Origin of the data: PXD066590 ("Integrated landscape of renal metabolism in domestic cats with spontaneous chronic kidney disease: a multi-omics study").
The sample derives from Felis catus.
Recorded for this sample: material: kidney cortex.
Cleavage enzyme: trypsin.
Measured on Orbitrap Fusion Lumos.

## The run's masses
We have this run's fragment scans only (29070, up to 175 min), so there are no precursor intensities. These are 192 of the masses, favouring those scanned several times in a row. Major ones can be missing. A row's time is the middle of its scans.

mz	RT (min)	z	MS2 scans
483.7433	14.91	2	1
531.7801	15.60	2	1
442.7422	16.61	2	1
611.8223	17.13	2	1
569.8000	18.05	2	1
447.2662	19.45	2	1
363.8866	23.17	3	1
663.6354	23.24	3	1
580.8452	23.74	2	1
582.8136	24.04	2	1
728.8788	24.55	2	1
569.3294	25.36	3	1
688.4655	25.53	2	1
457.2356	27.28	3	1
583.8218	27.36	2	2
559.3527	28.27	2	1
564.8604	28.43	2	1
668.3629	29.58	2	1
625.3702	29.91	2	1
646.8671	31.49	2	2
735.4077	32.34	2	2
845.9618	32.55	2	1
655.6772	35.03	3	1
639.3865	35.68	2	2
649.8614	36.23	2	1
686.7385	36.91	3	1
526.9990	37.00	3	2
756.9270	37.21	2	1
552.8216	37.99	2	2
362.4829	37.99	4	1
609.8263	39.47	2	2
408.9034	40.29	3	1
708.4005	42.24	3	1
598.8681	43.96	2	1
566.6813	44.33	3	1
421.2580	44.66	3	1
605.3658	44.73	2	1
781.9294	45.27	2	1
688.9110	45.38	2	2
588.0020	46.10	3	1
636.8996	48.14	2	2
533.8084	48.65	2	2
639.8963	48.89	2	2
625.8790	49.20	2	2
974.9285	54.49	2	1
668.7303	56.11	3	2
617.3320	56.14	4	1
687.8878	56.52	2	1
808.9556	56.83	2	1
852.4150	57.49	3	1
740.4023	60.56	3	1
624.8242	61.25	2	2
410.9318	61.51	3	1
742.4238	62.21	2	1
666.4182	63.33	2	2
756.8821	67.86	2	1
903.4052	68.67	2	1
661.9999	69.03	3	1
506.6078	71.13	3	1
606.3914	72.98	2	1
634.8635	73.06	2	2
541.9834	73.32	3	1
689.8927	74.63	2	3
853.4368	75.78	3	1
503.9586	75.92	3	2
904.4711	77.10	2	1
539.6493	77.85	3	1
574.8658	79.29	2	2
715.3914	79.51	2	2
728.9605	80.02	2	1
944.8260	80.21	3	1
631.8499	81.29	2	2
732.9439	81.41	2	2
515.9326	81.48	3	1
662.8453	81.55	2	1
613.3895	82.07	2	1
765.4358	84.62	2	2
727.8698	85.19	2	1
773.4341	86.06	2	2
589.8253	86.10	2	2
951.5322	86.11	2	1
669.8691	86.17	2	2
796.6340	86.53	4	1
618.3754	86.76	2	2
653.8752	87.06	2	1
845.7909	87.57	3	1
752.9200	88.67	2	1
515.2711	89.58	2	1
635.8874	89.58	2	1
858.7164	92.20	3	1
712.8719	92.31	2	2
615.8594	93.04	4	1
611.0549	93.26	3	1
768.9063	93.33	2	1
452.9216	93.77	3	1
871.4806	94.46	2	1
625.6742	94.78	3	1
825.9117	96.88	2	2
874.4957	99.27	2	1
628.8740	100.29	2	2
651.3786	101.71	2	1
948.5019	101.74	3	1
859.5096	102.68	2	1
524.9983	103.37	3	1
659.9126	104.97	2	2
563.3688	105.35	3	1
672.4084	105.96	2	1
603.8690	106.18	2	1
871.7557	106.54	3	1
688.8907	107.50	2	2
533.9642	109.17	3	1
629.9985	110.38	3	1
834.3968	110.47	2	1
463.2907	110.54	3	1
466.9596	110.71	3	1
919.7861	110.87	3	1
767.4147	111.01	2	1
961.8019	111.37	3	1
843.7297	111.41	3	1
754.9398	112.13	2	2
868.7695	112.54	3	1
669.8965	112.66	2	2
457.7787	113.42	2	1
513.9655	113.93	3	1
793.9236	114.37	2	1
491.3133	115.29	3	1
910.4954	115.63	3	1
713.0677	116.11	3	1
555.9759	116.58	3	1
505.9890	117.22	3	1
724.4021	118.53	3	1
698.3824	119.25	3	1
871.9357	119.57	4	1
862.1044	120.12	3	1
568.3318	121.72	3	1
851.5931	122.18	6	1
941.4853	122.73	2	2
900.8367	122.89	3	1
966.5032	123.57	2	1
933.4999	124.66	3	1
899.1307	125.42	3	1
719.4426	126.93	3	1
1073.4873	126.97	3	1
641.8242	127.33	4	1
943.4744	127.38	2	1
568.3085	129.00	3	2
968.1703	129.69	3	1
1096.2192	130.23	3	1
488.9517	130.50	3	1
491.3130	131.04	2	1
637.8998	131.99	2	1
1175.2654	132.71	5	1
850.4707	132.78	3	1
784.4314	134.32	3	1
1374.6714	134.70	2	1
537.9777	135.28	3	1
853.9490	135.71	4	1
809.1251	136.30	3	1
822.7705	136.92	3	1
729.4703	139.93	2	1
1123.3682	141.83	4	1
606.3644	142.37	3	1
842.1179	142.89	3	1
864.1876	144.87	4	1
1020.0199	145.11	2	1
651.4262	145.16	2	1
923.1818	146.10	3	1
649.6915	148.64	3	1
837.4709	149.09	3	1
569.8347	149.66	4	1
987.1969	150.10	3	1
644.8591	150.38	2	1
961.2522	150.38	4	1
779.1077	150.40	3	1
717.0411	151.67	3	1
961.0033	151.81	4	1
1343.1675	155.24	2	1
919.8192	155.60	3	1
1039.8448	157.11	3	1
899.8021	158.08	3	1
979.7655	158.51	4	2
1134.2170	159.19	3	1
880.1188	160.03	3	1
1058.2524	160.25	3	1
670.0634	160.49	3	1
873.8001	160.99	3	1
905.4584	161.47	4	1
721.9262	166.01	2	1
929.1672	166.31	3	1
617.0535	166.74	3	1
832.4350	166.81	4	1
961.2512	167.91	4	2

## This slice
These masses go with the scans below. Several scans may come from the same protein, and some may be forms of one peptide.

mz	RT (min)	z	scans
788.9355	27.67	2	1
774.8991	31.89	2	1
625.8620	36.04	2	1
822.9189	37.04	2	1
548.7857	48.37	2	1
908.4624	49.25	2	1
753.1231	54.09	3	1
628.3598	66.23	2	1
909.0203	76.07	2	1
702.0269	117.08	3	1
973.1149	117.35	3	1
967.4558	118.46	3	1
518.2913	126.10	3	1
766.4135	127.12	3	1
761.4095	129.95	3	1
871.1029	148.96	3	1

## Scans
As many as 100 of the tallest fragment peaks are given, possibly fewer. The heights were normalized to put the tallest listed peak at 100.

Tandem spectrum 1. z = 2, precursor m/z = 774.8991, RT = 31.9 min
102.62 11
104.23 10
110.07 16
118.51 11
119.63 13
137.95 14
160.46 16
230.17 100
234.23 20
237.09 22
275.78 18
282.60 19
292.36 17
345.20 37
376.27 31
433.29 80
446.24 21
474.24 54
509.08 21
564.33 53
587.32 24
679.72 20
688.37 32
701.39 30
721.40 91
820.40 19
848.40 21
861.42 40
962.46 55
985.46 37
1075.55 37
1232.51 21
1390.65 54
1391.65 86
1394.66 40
Fragment assignments: y1 +K[TMT6plex] at 376.27, y2 +G at 433.29, y3 +M at 564.33, y4 +H at 701.39, y5 +C[Carbamidomethyl] at 861.42, y6 +T at 962.46, y7 +I at 1075.55, b1 +[TMT6plex]-D at 345.20, b2 +E at 474.24, b3 +I at 587.32, b4 +T at 688.37, b5 +C[Carbamidomethyl] at 848.40, b6 +H at 985.46, a2 at 446.24, a5 at 820.40, imm. H at 110.07, whole tag at 230.17
Possible sequences:
- [TMT6plex]-DEITC[Carbamidomethyl]HMGK[TMT6plex] (near certain)

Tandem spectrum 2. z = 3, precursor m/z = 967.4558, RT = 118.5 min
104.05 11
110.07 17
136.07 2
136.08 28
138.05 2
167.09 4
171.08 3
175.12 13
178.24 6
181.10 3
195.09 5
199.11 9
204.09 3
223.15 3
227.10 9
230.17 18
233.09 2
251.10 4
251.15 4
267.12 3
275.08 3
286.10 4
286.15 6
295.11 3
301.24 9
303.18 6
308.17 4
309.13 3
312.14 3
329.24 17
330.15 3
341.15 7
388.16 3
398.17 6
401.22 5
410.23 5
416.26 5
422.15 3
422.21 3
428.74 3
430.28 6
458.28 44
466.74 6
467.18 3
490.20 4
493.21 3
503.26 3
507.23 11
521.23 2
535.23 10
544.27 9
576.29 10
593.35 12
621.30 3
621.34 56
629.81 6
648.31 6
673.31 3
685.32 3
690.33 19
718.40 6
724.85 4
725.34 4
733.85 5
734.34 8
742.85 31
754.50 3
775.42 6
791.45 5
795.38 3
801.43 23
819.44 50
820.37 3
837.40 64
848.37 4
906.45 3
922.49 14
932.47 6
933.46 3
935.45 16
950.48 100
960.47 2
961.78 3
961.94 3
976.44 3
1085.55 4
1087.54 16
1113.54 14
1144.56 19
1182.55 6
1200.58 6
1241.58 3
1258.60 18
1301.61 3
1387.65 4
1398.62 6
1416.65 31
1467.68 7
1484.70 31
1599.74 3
Fragment assignments: y1 +R at 175.12, y2 +Q at 303.18, y3 +I at 416.26, y4 +C[Carbamidomethyl] at 576.29, y5 +N at 690.33, y6 +F at 837.40, y8 +HL at 1087.54, y8++ at 544.27, y9 +G at 1144.56, y10 +N at 1258.60, y10++ at 629.81, y11 +E at 1387.65, y12 +P at 1484.70, y12++ at 742.85, y13 +D at 1599.74, b1 +[TMT6plex]-V at 329.24, b2 +E at 458.28, b3 +Y at 621.34, b4 +P at 718.40, b5 +T at 819.44, b6 +M at 950.48, b7 +Y at 1113.54, b8 +S at 1200.58, b9 +T at 1301.61, b10 +D at 1416.65, y2-NH3 at 286.15, y5-NH3 at 673.31, y6-NH3 at 820.37, y7-NH3 at 933.46, y10-NH3 at 1241.58, y10-NH3++ at 621.30, y11-H2O++ at 685.32, y12-NH3 at 1467.68, y12-H2O++ at 733.85, y12-NH3++ at 734.34, b5-H2O at 801.43, b6-H2O at 932.47, a1 at 301.24, a2 at 430.28, a3 at 593.35, a5 at 791.45, a6 at 922.49, a7 at 1085.55, parent-NH3+++ at 961.78, internal GH-CO at 167.09, internal PT-H2O at 181.10, internal GH at 195.09, internal PT at 199.11, internal HL-CO at 223.15, internal PE at 227.10, internal TM at 233.09, internal YS at 251.10, internal HL at 251.15, internal MY-CO at 267.12, internal NC[Carbamidomethyl] at 275.08, internal MY at 295.11, internal GHL at 308.17, internal NGH at 309.13, internal PTM-H2O at 312.14, internal PTM at 330.15, internal PEN at 341.15, internal NC[Carbamidomethyl]I at 388.16, internal PENG at 398.17, internal FNC[Carbamidomethyl] at 422.15, internal NGHL at 422.21, internal YSTD at 467.18, internal YPTM at 493.21, internal PENGH at 535.23, internal PENGHL at 648.31, imm. M at 104.05, imm. H at 110.07, imm. Y at 136.08, whole tag at 230.17
Possible sequences:
- [TMT6plex]-VEYPTMYSTDPENGHLFNC[Carbamidomethyl]IQR (near certain)

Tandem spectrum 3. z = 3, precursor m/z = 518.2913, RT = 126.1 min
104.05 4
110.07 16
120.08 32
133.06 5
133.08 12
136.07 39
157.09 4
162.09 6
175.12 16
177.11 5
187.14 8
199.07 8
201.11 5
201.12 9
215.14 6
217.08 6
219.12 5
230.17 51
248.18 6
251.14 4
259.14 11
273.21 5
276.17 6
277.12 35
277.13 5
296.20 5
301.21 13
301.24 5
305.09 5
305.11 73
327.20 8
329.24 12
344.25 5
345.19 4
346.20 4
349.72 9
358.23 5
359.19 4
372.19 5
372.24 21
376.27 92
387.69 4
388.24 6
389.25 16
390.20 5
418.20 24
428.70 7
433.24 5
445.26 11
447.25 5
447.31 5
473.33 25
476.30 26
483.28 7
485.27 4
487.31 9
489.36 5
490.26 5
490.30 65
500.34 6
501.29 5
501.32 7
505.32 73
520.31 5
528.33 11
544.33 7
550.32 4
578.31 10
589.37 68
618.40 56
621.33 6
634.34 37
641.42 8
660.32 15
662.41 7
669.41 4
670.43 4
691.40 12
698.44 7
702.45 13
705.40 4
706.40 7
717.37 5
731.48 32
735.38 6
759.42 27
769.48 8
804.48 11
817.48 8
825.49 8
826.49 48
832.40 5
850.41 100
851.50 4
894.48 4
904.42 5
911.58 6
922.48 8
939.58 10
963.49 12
Fragment assignments: y1 +R at 175.12, y2 +T at 276.17, y3 +L at 389.25, y4 +T at 490.30, y5 +V at 589.37, y6 +I at 702.45, y7 +D at 817.48, b1 +[TMT6plex]-A at 301.21, b2 +A at 372.24, b4 +FD at 634.34, b5 +T at 735.38, b6 +D at 850.41, b7 +I at 963.49, y2-NH3 at 259.14, b5-H2O at 717.37, b6-H2O at 832.40, a1 at 273.21, a2 at 344.25, imm. F at 120.08, whole tag at 230.17
Possible sequences:
- [TMT6plex]-AAFDTDIVTLTR via the M+1 peak (near certain)

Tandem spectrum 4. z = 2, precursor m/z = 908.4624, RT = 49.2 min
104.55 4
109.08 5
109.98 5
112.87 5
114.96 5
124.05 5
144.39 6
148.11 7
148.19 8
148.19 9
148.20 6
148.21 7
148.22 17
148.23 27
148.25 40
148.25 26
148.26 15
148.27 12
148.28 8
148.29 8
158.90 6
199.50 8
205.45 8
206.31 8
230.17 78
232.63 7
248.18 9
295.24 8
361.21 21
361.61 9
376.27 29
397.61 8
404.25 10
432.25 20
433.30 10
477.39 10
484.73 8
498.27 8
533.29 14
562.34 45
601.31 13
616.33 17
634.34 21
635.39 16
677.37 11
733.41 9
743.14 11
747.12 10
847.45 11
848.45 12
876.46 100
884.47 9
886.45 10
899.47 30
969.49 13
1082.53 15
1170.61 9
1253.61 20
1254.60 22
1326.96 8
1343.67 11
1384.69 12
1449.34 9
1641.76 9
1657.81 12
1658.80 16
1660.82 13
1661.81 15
Fragment assignments: y1 +K[TMT6plex] at 376.27, y3 +GE at 562.34, y4 +D at 677.37, y10 at 1384.69, b1 +[TMT6plex]-M at 361.21, b2 +A at 432.25, b3 +T at 533.29, b4 +T at 634.34, b5 +V at 733.41, b6 +N[Deamidated] at 848.45, b9 +YQD at 1254.60, b4-H2O at 616.33, a2 at 404.25, parent-H2O++ at 899.47, whole tag at 230.17
Possible sequences:
- [TMT6plex]-MATTVN[Deamidated]YQDGEK[TMT6plex] (toss-up)
- [TMT6plex]-MATTVNYQ[Deamidated]DGEK[TMT6plex] (toss-up)

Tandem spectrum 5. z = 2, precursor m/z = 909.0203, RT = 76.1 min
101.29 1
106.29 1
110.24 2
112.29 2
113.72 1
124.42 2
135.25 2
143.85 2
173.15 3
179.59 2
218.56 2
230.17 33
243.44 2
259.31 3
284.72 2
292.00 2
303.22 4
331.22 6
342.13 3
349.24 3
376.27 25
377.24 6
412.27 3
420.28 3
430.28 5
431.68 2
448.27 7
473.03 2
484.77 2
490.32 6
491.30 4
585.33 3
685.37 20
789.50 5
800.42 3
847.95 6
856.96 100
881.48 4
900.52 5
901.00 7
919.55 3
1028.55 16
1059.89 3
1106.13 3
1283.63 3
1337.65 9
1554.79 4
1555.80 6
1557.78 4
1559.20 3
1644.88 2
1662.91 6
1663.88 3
Fragment assignments: y1 +K[TMT6plex] at 376.27, y2 +N at 490.32, y5 +SLV at 789.50, b1 +[TMT6plex]-F at 377.24, b2 +A at 448.27, b3 +H at 585.33, b5 +TN at 800.42, b6-H2O at 881.48, a1 at 349.24, a2 at 420.28, whole tag at 230.17
Possible sequences:
- [TMT6plex]-FAHTNVESLVNK[TMT6plex] (near certain)

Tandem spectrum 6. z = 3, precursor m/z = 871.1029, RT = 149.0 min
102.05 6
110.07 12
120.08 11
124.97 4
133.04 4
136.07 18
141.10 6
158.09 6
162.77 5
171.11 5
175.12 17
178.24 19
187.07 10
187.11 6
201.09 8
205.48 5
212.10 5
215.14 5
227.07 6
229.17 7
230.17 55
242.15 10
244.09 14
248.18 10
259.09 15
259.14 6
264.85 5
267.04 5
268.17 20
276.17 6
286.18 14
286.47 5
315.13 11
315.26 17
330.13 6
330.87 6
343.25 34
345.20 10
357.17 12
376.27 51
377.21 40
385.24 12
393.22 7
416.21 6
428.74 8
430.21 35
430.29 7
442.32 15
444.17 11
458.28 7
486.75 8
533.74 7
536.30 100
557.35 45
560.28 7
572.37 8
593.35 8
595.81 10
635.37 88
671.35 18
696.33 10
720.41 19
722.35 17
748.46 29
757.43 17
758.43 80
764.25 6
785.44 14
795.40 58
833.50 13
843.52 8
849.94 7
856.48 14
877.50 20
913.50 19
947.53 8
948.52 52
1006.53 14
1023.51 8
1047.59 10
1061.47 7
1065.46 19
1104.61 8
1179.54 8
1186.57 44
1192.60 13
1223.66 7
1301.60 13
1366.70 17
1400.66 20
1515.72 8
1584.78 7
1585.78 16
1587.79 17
Fragment assignments: y1 +K[TMT6plex] at 376.27, y2 +C[Carbamidomethyl] at 536.30, y3 +V at 635.37, y4 +I at 748.46, y5 +E at 877.50, y6 +E at 1006.53, y8 +DA at 1192.60, b2 +VS at 187.11, b3 +V at 286.18, b4 +V at 385.24, b9 at 1065.46, b3-H2O at 268.17, internal QDA at 315.13, internal AEE at 330.13, internal IQD at 357.17, internal QDAE at 444.17, imm. E at 102.05, imm. C(cam) at 133.04, imm. Y at 136.07, whole tag at 230.17
Possible sequences:
- VSVVC[Carbamidomethyl]QDNYIIQDAEEIVC[Carbamidomethyl]K[TMT6plex] (near certain)

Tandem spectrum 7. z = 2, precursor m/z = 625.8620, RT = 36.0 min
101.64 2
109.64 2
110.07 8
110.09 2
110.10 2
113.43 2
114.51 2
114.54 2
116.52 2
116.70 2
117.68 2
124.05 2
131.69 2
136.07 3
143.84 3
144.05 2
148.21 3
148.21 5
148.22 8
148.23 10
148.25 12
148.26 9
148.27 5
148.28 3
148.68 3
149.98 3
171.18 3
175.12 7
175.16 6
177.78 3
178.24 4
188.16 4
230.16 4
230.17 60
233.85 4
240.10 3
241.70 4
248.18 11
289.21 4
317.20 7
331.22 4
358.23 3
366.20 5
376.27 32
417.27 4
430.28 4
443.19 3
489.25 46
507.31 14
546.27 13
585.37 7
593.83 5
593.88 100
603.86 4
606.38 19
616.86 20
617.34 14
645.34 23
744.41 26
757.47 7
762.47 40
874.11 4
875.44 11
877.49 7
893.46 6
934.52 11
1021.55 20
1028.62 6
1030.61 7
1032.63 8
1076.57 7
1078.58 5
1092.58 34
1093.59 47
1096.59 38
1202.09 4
Fragment assignments: y1 +K[TMT6plex] at 376.27, y2 +M at 507.31, y3 +V at 606.38, y5 +GV at 762.47, y6 +D at 877.49, y7 +G at 934.52, b1 +[TMT6plex]-S at 317.20, b3 +GD at 489.25, b4 +G at 546.27, b5 +V at 645.34, b6 +V at 744.41, b7 +M at 875.44, a1 at 289.21, parent-H2O++ at 616.86, parent-NH3++ at 617.34, whole tag at 230.17
Possible sequences:
- [TMT6plex]-SGDGVVMK[TMT6plex] (near certain)

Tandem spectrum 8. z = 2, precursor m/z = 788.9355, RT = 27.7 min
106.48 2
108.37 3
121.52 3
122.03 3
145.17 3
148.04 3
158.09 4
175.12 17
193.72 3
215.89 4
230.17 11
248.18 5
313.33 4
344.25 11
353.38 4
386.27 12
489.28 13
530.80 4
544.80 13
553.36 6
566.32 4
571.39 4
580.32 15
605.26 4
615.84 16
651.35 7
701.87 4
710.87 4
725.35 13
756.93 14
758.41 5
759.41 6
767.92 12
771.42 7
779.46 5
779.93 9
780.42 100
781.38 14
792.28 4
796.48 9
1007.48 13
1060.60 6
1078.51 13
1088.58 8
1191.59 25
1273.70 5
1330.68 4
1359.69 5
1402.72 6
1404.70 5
Fragment assignments: y1 +R at 175.12, y5 at 489.28, y7 +YE at 781.38, y9 +PE at 1007.48, y10 +A at 1078.51, y11 +L at 1191.59, b1 +[TMT6plex]-R at 386.27, b5 at 796.48, b7 +YE at 1088.58, b7++ at 544.80, b8++ +A at 580.32, b9++ +A at 615.84, b10++ +A at 651.35, y1-NH3 at 158.09, b3-NH3 at 553.36, b5-NH3 at 779.46, a7 at 1060.60, parent-H2O++ at 779.93, parent-NH3++ at 780.42, whole tag at 230.17
Possible sequences:
- [TMT6plex]-RLAPEYEAAATR (near certain)

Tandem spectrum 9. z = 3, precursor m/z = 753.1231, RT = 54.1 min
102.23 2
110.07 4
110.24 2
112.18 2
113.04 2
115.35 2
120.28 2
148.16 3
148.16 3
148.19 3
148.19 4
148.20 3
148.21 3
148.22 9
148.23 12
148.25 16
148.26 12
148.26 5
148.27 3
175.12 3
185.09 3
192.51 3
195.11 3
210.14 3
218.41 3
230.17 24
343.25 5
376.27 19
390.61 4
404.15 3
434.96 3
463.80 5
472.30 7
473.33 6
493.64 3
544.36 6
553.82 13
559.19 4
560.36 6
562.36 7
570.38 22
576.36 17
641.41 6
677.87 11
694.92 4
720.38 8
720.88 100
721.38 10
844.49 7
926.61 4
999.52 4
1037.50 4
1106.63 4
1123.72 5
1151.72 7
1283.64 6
Fragment assignments: y1 +K[TMT6plex] at 376.27, y2 +P at 473.33, y3 +P at 570.38, y4 +A at 641.41, y9 at 1106.63, y9++ at 553.82, b1 +[TMT6plex]-L at 343.25, b2 +E at 472.30, b4 +PK[TMT6plex] at 926.61, b4++ at 463.80, b6 +PQ at 1151.72, b6++ at 576.36, b12++ at 844.49, a6 at 1123.72, whole tag at 230.17
Possible sequences:
- [TMT6plex]-LEPK[TMT6plex]PQPPAAEAPPK[TMT6plex] (near certain)

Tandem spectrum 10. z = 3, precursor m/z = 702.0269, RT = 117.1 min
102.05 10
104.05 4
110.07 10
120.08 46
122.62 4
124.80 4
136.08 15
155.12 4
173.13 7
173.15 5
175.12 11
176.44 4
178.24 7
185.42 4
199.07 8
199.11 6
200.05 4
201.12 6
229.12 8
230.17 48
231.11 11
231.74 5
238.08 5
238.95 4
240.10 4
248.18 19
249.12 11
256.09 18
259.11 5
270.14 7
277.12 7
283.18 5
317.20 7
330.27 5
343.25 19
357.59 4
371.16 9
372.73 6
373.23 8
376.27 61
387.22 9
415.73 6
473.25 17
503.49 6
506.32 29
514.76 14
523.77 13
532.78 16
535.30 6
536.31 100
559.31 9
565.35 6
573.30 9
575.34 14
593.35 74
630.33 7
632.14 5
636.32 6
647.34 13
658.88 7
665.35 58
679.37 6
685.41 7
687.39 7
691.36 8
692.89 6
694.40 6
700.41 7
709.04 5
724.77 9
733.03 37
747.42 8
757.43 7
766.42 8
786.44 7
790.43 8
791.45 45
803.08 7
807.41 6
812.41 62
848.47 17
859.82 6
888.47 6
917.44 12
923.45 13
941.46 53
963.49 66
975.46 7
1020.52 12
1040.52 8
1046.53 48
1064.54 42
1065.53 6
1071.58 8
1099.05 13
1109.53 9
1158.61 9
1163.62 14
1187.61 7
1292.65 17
Fragment assignments: y1 +K[TMT6plex] at 376.27, y2 +C[Carbamidomethyl] at 536.31, y3 +E at 665.35, y4 +F at 812.41, y5 +E at 941.46, y6 +V at 1040.52, b1 +[TMT6plex]-L at 343.25, b2 +Y at 506.32, b3 +S at 593.35, b5 +PT at 791.45, b6 +G at 848.47, b7 +D at 963.49, b8 +T at 1064.54, b9 +V at 1163.62, b10 +E at 1292.65, y3-H2O at 647.34, y5-H2O at 923.45, b3-H2O at 575.34, b8-H2O at 1046.53, a3 at 565.35, internal TV-CO at 173.13, internal PT at 199.11, internal TV at 201.12, internal VE at 229.12, internal EF-CO at 249.12, internal EF-H2O at 259.11, internal EF at 277.12, internal PTGD at 371.16, imm. E at 102.05, imm. F at 120.08, imm. Y at 136.08, whole tag at 230.17
Possible sequences:
- [TMT6plex]-LYSPTGDTVEFEC[Carbamidomethyl]K[TMT6plex] (near certain)

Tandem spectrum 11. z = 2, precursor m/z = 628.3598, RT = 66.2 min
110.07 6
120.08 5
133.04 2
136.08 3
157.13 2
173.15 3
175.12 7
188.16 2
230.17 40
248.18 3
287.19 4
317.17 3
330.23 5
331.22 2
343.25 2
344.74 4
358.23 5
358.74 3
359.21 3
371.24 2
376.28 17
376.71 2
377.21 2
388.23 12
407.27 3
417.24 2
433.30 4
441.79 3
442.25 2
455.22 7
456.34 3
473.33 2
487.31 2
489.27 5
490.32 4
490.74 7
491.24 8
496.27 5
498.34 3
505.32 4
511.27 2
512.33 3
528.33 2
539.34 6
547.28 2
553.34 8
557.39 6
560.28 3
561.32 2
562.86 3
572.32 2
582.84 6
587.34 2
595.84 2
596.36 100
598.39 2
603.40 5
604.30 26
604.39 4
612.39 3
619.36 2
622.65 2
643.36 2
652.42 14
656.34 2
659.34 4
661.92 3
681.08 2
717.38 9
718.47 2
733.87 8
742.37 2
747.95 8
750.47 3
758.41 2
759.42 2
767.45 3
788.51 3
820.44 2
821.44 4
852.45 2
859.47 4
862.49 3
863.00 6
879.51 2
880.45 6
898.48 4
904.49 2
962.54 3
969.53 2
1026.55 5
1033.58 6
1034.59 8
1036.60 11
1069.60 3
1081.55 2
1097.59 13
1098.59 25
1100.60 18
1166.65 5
Fragment assignments: y1 +K[TMT6plex] at 376.28, y2 +Y at 539.34, y3 +L at 652.42, y4 +D at 767.45, y6 +AM at 969.53, b1 +[TMT6plex]-G at 287.19, b2 +A at 358.23, b3 +M at 489.27, b4 +D at 604.30, b5 +L at 717.38, b6 +Y at 880.45, a2 at 330.23, a6 at 852.45, parent-H2O++ at 619.36, imm. Y at 136.08, whole tag at 230.17
Possible sequences:
- [TMT6plex]-GAMDLYK[TMT6plex] (near certain)
Apparently also in the isolation window: [TMT6plex]-EK[TMT6plex]PPITVVGDVGGR, charge 3, m/z 628.04; its peaks: y1 at 175.12, y4 at 388.23, y6 at 560.28, y7 at 659.34, y8 at 758.41, y9 at 859.47, y11 at 1069.60, y12 at 1166.65

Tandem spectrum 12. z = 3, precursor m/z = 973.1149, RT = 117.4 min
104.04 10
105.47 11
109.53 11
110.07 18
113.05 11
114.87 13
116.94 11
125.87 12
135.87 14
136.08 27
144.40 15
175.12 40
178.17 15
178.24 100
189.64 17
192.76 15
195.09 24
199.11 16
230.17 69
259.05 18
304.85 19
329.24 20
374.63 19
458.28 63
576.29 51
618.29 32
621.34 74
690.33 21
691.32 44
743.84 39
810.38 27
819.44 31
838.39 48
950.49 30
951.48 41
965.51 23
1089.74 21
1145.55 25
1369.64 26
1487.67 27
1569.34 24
Against scan 2, the neutral mass is about 16.98 Da heavier. The peaks in common include scan 2's b1, b2, b3, b5, y1 and y4.
Fragment assignments: y1 +R at 175.12, y4 +C[Carbamidomethyl]IQ at 576.29, y5 +N[Deamidated] at 691.32, y6 +F at 838.39, y7 +L at 951.48, y9 +GH at 1145.55, b1 +[TMT6plex]-V at 329.24, b2 +E at 458.28, b3 +Y at 621.34, b5 +PT at 819.44, internal GH at 195.09, internal PT at 199.11, imm. H at 110.07, imm. Y at 136.08, whole tag at 230.17
Possible sequences:
- [TMT6plex]-VEYPTM[Oxidation]YSTDPENGHLFN[Deamidated]C[Carbamidomethyl]IQR (toss-up)
- [TMT6plex]-VEYPTMYSTDP[Oxidation]ENGHLFN[Deamidated]C[Carbamidomethyl]IQR (long shot)

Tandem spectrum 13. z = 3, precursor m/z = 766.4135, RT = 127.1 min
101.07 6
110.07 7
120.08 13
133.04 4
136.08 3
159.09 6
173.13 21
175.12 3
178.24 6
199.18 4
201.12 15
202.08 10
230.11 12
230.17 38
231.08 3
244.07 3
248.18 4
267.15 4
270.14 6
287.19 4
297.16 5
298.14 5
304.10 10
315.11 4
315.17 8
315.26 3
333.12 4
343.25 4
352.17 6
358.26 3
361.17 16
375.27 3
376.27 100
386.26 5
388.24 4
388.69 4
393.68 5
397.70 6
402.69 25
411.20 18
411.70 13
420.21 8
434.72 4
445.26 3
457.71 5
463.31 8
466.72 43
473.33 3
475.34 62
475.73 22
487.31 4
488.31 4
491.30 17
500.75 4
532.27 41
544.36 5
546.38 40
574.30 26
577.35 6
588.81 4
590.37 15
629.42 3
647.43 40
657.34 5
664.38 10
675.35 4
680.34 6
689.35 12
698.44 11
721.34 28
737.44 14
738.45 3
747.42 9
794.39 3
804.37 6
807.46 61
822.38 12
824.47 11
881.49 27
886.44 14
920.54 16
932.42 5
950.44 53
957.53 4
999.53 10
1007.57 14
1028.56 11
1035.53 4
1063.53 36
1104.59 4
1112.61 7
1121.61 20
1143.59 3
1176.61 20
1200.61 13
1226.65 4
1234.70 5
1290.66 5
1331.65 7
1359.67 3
Fragment assignments: y1 +K[TMT6plex] at 376.27, y2 +V at 475.34, y3 +A at 546.38, y4 +T at 647.43, y5 +C[Carbamidomethyl] at 807.46, y6 +L at 920.54, y7 +S at 1007.57, y8 +N at 1121.61, y9 +L at 1234.70, b1 +[TMT6plex]-G at 287.19, b2 +T at 388.24, b3 +G at 445.26, b4 +E at 574.30, b5 +M[Oxidation] at 721.34, b6 +T at 822.38, b7 +Q at 950.44, b8 +L at 1063.53, b9 +L at 1176.61, b10 +N at 1290.66, y1-H2O at 358.26, y4-H2O at 629.42, y8-NH3 at 1104.59, b5-CH4SO at 657.34, b6-H2O at 804.37, b7-CH4SO at 886.44, b7-H2O at 932.42, b8-CH4SO at 999.53, b9-CH4SO at 1112.61, b10-CH4SO at 1226.65, b11-H2O at 1359.67, a6 at 794.39, a8 at 1035.53, internal SL-CO at 173.13, internal SL at 201.12, internal NS at 202.08, internal TQ at 230.11, internal LNS-H2O at 297.16, internal C[Carbamidomethyl]TA-H2O at 315.11, internal LNS at 315.17, internal C[Carbamidomethyl]TA at 333.12, imm. Q at 101.07, imm. C(cam) at 133.04, whole tag at 230.17
Possible sequences:
- [TMT6plex]-GTGEM[Oxidation]TQLLNSLC[Carbamidomethyl]TAVK[TMT6plex] (near certain)

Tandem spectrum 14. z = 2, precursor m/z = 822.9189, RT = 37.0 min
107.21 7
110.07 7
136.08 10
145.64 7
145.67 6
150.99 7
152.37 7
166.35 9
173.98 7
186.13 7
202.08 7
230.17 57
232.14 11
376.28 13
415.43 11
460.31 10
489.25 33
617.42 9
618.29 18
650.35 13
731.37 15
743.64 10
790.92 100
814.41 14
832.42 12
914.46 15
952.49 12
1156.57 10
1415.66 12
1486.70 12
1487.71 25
Fragment assignments: y1 +K[TMT6plex] at 376.28, y3 +NC[Carbamidomethyl] at 650.35, y5 +TY at 914.46, y7 +EI at 1156.57, b3 +[TMT6plex]-SGD at 489.25, b4 +E at 618.29, b5 +I at 731.37, b6 +T at 832.42, parent-NH3++ at 814.41, imm. Y at 136.08, whole tag at 230.17
Possible sequences:
- [TMT6plex]-SGDEITYNC[Carbamidomethyl]K[TMT6plex] (near certain)

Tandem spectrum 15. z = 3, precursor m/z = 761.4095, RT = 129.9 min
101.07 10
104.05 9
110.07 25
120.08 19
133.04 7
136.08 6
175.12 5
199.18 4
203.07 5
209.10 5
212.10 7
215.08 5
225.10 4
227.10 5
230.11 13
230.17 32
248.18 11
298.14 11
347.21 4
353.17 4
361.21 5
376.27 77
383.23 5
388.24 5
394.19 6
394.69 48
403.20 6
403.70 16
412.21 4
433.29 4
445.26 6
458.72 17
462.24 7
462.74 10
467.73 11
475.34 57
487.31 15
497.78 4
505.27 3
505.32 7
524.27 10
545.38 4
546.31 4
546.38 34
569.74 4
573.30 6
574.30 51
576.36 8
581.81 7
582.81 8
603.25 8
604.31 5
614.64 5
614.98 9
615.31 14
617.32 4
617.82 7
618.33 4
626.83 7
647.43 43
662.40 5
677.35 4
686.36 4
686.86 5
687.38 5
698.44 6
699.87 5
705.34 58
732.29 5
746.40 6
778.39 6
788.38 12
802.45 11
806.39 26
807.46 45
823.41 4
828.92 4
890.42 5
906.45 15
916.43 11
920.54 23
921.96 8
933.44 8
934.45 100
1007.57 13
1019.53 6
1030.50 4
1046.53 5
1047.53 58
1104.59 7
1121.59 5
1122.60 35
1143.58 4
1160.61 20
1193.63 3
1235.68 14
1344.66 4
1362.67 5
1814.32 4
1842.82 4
Against scan 13, the neutral mass is about 15.01 Da lighter. Recurring here: that scan's b4, y1, y2, y3, y4, y5, y6 and y7.
Fragment assignments: y1 +K[TMT6plex] at 376.27, y2 +V at 475.34, y3 +A at 546.38, y4 +T at 647.43, y5 +C[Carbamidomethyl] at 807.46, y6 +L at 920.54, y7 +S at 1007.57, y8 +N[Deamidated] at 1122.60, y9 +L at 1235.68, b2 +[TMT6plex]-GT at 388.24, b3 +G at 445.26, b4 +E at 574.30, b5 +M at 705.34, b6 +T at 806.39, b7 +Q at 934.45, b8 +L at 1047.53, b9 +L at 1160.61, b11 +N[Deamidated]S at 1362.67, y8-H2O at 1104.59, b6-H2O at 788.38, b7-H2O at 916.43, b8-NH3 at 1030.50, b9-NH3 at 1143.58, b11-H2O at 1344.66, a4 at 546.31, a5 at 677.35, a6 at 778.39, a7 at 906.45, a8 at 1019.53, internal N[Deamidated]S at 203.07, internal TQ-H2O at 212.10, internal TQ at 230.11, imm. Q at 101.07, imm. M at 104.05, imm. C(cam) at 133.04, whole tag at 230.17
Possible sequences:
- [TMT6plex]-GTGEMTQLLN[Deamidated]SLC[Carbamidomethyl]TAVK[TMT6plex] (near certain)

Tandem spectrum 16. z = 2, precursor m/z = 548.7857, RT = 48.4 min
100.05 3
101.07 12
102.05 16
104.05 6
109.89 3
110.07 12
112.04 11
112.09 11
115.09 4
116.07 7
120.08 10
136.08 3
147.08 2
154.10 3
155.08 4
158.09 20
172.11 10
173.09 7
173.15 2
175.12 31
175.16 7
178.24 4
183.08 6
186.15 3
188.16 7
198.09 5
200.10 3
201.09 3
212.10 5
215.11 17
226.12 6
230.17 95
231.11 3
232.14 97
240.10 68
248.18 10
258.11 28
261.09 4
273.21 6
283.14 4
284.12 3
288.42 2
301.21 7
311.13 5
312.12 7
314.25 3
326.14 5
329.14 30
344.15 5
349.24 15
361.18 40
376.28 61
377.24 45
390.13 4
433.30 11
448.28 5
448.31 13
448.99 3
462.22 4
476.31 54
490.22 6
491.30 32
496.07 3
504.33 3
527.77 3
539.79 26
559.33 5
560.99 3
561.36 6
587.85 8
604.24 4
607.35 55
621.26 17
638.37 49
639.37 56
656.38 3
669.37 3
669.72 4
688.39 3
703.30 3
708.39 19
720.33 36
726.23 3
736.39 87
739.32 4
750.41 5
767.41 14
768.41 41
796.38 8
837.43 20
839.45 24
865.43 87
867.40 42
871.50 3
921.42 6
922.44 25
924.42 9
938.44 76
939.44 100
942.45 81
Fragment assignments: y1 +R at 175.12, y2 +G at 232.14, y3 +E at 361.18, y4 +E at 490.22, y5 +M at 621.26, y5++ at 311.13, y6 +V at 720.33, b1 +[TMT6plex]-F at 377.24, b2 +V at 476.31, b3 +M at 607.35, b4 +E at 736.39, b5 +E at 865.43, y1-NH3 at 158.09, y2-NH3 at 215.11, y3-NH3 at 344.15, y5-NH3 at 604.24, y6-NH3 at 703.30, a1 at 349.24, a2 at 448.31, a4 at 708.39, a5 at 837.43, internal MEE at 390.13, imm. E at 102.05, imm. M at 104.05, imm. R-NH3 at 112.09, imm. F at 120.08, whole tag at 230.17
Possible sequences:
- [TMT6plex]-FVMEEGR (near certain)

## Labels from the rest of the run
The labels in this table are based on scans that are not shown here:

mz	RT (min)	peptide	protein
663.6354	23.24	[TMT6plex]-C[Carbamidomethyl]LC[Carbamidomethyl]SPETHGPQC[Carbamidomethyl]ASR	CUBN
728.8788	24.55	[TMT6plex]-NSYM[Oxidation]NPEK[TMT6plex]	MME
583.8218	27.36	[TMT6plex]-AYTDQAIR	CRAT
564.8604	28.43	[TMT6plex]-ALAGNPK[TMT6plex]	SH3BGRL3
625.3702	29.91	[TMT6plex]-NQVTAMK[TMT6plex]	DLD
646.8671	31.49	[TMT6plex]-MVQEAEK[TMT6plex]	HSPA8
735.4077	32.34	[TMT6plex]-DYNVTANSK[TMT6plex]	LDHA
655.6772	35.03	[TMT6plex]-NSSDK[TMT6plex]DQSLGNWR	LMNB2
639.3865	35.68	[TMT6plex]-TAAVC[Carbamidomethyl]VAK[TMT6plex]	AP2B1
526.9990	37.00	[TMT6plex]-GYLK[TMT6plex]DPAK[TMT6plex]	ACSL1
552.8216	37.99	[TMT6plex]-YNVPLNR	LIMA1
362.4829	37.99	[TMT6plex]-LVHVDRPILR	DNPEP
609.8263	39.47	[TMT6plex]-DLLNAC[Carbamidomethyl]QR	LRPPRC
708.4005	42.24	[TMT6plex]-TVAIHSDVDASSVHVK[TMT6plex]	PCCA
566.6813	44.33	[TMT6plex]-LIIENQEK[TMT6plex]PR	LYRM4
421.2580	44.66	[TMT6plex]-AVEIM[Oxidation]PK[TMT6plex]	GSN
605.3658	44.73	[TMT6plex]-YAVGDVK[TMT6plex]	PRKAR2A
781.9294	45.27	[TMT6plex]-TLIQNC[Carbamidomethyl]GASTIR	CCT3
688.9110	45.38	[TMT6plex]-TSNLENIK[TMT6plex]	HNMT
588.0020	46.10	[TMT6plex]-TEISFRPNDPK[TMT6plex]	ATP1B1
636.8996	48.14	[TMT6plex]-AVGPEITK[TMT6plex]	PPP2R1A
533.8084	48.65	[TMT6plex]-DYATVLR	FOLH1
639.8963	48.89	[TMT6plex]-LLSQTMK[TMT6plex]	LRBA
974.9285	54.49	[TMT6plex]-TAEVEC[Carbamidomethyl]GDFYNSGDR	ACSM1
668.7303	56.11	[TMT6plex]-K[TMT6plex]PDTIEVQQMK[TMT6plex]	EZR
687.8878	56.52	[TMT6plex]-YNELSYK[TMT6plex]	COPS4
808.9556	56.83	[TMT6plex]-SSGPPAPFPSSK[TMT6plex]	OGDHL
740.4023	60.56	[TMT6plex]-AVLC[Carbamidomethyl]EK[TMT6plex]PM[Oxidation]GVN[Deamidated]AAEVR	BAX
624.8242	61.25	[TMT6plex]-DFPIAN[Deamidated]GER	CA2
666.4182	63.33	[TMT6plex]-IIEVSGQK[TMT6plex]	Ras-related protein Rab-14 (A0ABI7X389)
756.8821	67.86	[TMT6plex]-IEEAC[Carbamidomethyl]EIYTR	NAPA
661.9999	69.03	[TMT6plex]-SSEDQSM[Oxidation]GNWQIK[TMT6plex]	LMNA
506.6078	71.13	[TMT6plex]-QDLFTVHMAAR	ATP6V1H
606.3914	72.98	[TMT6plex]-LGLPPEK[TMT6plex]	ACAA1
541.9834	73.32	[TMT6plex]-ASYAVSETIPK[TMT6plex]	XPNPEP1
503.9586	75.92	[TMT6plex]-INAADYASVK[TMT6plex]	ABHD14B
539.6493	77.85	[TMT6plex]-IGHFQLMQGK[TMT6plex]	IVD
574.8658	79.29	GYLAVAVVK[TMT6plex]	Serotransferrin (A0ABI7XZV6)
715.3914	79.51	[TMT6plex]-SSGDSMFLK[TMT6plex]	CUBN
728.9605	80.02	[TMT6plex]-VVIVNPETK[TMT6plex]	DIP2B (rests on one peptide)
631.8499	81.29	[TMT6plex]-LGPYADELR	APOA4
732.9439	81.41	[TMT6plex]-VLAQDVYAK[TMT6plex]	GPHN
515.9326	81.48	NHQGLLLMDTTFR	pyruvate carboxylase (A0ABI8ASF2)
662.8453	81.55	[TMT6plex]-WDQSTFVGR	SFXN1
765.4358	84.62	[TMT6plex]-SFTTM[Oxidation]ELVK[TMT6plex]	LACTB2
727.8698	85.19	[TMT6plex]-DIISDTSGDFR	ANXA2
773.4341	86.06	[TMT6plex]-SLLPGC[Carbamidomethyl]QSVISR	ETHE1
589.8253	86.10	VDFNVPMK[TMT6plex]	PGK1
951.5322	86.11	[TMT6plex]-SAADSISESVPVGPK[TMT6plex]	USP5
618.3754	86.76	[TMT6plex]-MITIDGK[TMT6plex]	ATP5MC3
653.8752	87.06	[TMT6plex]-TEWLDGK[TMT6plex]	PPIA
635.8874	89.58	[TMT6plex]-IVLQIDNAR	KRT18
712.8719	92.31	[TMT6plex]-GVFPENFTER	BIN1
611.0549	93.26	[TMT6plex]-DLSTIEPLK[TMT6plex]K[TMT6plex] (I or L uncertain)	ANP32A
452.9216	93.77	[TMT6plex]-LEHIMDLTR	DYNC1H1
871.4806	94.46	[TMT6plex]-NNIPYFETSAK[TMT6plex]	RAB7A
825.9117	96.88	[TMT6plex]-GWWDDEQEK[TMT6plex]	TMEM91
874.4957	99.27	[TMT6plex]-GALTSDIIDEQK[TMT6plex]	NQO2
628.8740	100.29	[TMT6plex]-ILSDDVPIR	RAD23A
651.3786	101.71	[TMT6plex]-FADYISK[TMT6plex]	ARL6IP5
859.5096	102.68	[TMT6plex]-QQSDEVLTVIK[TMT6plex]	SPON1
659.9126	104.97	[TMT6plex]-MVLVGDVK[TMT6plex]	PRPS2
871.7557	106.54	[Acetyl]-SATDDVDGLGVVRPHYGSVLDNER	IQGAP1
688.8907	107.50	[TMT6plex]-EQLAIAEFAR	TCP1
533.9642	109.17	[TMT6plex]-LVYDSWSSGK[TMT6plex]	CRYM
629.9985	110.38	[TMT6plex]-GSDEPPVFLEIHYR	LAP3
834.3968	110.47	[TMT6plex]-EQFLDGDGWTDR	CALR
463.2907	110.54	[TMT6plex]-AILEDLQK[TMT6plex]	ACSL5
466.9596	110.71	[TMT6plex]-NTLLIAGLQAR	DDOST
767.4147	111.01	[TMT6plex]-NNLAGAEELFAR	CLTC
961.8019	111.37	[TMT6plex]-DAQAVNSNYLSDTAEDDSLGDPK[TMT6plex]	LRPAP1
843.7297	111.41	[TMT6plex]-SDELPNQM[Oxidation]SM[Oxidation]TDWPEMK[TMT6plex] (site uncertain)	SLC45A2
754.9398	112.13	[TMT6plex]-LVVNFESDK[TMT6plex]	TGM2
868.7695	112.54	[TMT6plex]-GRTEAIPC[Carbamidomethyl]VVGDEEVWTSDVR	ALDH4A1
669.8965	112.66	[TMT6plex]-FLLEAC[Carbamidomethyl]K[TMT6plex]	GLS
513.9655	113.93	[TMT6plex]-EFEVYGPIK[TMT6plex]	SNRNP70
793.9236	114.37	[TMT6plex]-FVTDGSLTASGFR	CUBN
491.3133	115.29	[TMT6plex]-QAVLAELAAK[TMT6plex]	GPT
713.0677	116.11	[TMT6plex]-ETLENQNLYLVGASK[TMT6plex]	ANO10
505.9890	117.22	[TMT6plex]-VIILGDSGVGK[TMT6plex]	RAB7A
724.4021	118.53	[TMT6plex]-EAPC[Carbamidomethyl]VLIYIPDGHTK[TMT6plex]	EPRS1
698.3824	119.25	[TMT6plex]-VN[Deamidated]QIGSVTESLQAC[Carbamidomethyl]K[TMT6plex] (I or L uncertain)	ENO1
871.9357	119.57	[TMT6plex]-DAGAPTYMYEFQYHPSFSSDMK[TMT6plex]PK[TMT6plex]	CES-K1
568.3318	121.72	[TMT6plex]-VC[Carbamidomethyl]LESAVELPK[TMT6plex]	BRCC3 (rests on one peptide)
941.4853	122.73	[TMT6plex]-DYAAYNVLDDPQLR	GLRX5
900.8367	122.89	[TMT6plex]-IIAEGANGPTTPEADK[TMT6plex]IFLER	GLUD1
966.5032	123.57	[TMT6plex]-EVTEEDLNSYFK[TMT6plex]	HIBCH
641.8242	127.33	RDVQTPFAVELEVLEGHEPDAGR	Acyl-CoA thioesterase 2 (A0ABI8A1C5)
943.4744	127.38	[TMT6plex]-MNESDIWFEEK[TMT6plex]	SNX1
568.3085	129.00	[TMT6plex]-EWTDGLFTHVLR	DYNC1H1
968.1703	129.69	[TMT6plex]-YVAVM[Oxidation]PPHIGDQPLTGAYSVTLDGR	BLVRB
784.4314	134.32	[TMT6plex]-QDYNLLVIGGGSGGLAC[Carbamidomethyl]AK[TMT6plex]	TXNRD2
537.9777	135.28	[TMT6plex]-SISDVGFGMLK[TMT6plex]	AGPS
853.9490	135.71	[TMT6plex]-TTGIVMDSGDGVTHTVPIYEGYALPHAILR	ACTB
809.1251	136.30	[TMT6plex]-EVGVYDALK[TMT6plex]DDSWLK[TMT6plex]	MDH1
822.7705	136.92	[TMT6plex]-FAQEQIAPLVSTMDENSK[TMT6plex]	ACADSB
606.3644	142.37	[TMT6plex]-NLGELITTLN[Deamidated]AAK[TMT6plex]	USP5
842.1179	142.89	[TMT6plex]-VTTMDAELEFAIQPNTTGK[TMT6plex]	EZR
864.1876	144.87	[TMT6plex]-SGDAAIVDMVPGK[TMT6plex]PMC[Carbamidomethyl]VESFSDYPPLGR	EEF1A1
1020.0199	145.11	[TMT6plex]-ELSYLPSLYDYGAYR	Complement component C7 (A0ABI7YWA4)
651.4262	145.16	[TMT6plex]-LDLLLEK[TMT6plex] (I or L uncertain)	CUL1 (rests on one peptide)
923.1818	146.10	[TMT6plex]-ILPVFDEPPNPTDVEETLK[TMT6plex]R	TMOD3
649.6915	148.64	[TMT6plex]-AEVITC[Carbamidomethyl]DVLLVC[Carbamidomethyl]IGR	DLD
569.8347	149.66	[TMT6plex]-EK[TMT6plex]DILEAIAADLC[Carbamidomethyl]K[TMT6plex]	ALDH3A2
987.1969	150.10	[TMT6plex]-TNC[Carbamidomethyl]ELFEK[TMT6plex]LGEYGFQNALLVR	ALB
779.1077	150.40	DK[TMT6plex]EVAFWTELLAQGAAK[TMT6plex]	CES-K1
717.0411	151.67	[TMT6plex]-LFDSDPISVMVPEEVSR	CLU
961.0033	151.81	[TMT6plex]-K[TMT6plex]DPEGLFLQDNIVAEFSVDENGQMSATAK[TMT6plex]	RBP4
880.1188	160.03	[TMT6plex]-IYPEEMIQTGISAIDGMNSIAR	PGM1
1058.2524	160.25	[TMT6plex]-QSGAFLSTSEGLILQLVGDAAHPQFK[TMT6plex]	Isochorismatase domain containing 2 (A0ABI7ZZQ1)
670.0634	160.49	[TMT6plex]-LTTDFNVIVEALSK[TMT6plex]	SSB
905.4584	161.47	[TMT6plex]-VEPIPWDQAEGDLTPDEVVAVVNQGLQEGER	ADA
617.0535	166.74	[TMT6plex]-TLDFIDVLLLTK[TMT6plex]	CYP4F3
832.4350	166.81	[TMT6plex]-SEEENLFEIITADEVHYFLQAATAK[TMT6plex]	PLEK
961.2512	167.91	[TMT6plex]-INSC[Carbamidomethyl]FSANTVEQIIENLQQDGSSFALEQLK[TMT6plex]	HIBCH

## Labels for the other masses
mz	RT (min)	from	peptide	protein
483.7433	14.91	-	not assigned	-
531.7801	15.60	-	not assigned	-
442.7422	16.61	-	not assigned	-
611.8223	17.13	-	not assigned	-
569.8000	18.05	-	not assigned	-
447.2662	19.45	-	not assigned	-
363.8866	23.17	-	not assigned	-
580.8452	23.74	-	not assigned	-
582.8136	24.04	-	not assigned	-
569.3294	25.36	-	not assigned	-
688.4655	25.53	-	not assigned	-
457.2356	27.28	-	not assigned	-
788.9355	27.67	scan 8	[TMT6plex]-RLAPEYEAAATR	PDIA3
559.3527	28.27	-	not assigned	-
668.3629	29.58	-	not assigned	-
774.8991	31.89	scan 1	[TMT6plex]-DEITC[Carbamidomethyl]HMGK[TMT6plex]	CFH
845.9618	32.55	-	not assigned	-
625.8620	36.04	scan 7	[TMT6plex]-SGDGVVMK[TMT6plex]	RENBP
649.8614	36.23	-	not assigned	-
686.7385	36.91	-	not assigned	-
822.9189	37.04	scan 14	[TMT6plex]-SGDEITYNC[Carbamidomethyl]K[TMT6plex]	CFH
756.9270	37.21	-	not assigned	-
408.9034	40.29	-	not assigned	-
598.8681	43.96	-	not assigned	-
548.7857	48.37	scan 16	[TMT6plex]-FVMEEGR	FBP1
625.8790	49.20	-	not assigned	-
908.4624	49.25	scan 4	[TMT6plex]-MATTVN[Deamidated]YQDGEK[TMT6plex] (site uncertain)	CFH
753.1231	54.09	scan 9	[TMT6plex]-LEPK[TMT6plex]PQPPAAEAPPK[TMT6plex]	SEPTIN9
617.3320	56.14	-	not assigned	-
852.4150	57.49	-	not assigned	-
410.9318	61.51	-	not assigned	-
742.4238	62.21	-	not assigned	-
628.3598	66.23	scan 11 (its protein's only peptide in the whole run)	[TMT6plex]-GAMDLYK[TMT6plex]	SAT2 (rests on one peptide)
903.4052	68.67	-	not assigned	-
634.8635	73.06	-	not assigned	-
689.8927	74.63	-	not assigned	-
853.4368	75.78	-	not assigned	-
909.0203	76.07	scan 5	[TMT6plex]-FAHTNVESLVNK[TMT6plex]	PDIA3
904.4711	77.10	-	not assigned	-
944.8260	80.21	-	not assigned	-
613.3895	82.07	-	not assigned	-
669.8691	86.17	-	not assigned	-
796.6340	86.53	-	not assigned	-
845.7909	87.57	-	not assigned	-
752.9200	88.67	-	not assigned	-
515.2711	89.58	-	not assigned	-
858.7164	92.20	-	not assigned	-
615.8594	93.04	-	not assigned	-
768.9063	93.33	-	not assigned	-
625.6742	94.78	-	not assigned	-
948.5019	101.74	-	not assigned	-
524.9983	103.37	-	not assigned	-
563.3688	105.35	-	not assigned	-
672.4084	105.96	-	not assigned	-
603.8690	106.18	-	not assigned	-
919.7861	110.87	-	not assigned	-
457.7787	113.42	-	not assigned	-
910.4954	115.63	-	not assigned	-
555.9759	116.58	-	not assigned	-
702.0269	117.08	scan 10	[TMT6plex]-LYSPTGDTVEFEC[Carbamidomethyl]K[TMT6plex]	CFH
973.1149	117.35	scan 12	[TMT6plex]-VEYPTM[Oxidation]YSTDPENGHLFN[Deamidated]C[Carbamidomethyl]IQR (site uncertain)	MGST3
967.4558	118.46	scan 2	[TMT6plex]-VEYPTMYSTDPENGHLFNC[Carbamidomethyl]IQR	MGST3
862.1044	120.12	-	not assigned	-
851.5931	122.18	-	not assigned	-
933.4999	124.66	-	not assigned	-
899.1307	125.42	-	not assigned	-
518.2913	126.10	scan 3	[TMT6plex]-AAFDTDIVTLTR via the M+1 peak	FBP1
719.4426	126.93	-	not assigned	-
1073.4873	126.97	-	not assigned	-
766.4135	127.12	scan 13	[TMT6plex]-GTGEM[Oxidation]TQLLNSLC[Carbamidomethyl]TAVK[TMT6plex]	FBP1
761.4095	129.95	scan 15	[TMT6plex]-GTGEMTQLLN[Deamidated]SLC[Carbamidomethyl]TAVK[TMT6plex]	FBP1
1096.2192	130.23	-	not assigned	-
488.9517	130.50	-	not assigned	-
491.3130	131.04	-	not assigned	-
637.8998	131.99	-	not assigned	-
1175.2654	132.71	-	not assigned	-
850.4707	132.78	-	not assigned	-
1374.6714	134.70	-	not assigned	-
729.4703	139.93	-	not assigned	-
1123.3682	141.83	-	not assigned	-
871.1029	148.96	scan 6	VSVVC[Carbamidomethyl]QDNYIIQDAEEIVC[Carbamidomethyl]K[TMT6plex]	CFH
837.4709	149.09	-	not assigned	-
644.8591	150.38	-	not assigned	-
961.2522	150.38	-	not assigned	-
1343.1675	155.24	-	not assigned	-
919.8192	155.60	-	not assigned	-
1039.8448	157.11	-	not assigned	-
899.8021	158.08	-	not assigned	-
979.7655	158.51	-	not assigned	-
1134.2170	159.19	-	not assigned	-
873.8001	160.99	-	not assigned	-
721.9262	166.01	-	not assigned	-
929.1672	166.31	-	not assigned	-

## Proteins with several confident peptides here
- Scans 1, 4, 6, 10 and 14: 5 peptides of Sushi domain-containing protein (CFH, A0ABI7ZF47). These scans cover residues 286-295, 822-853, 918-926 and 1137-1150 of its 1181 residues.
- Scans 3, 13, 15 and 16: 3 peptides of Fructose-1,6-bisphosphatase 1 (FBP1, A0ABI7WF20). These scans cover residues 5-23 and 27-43 of its 338 residues.
- Scans 5 and 8: 2 peptides of Protein disulfide-isomerase (PDIA3, A0ABI8ACP4). These scans cover residues 62-73 and 184-195 of its 505 residues.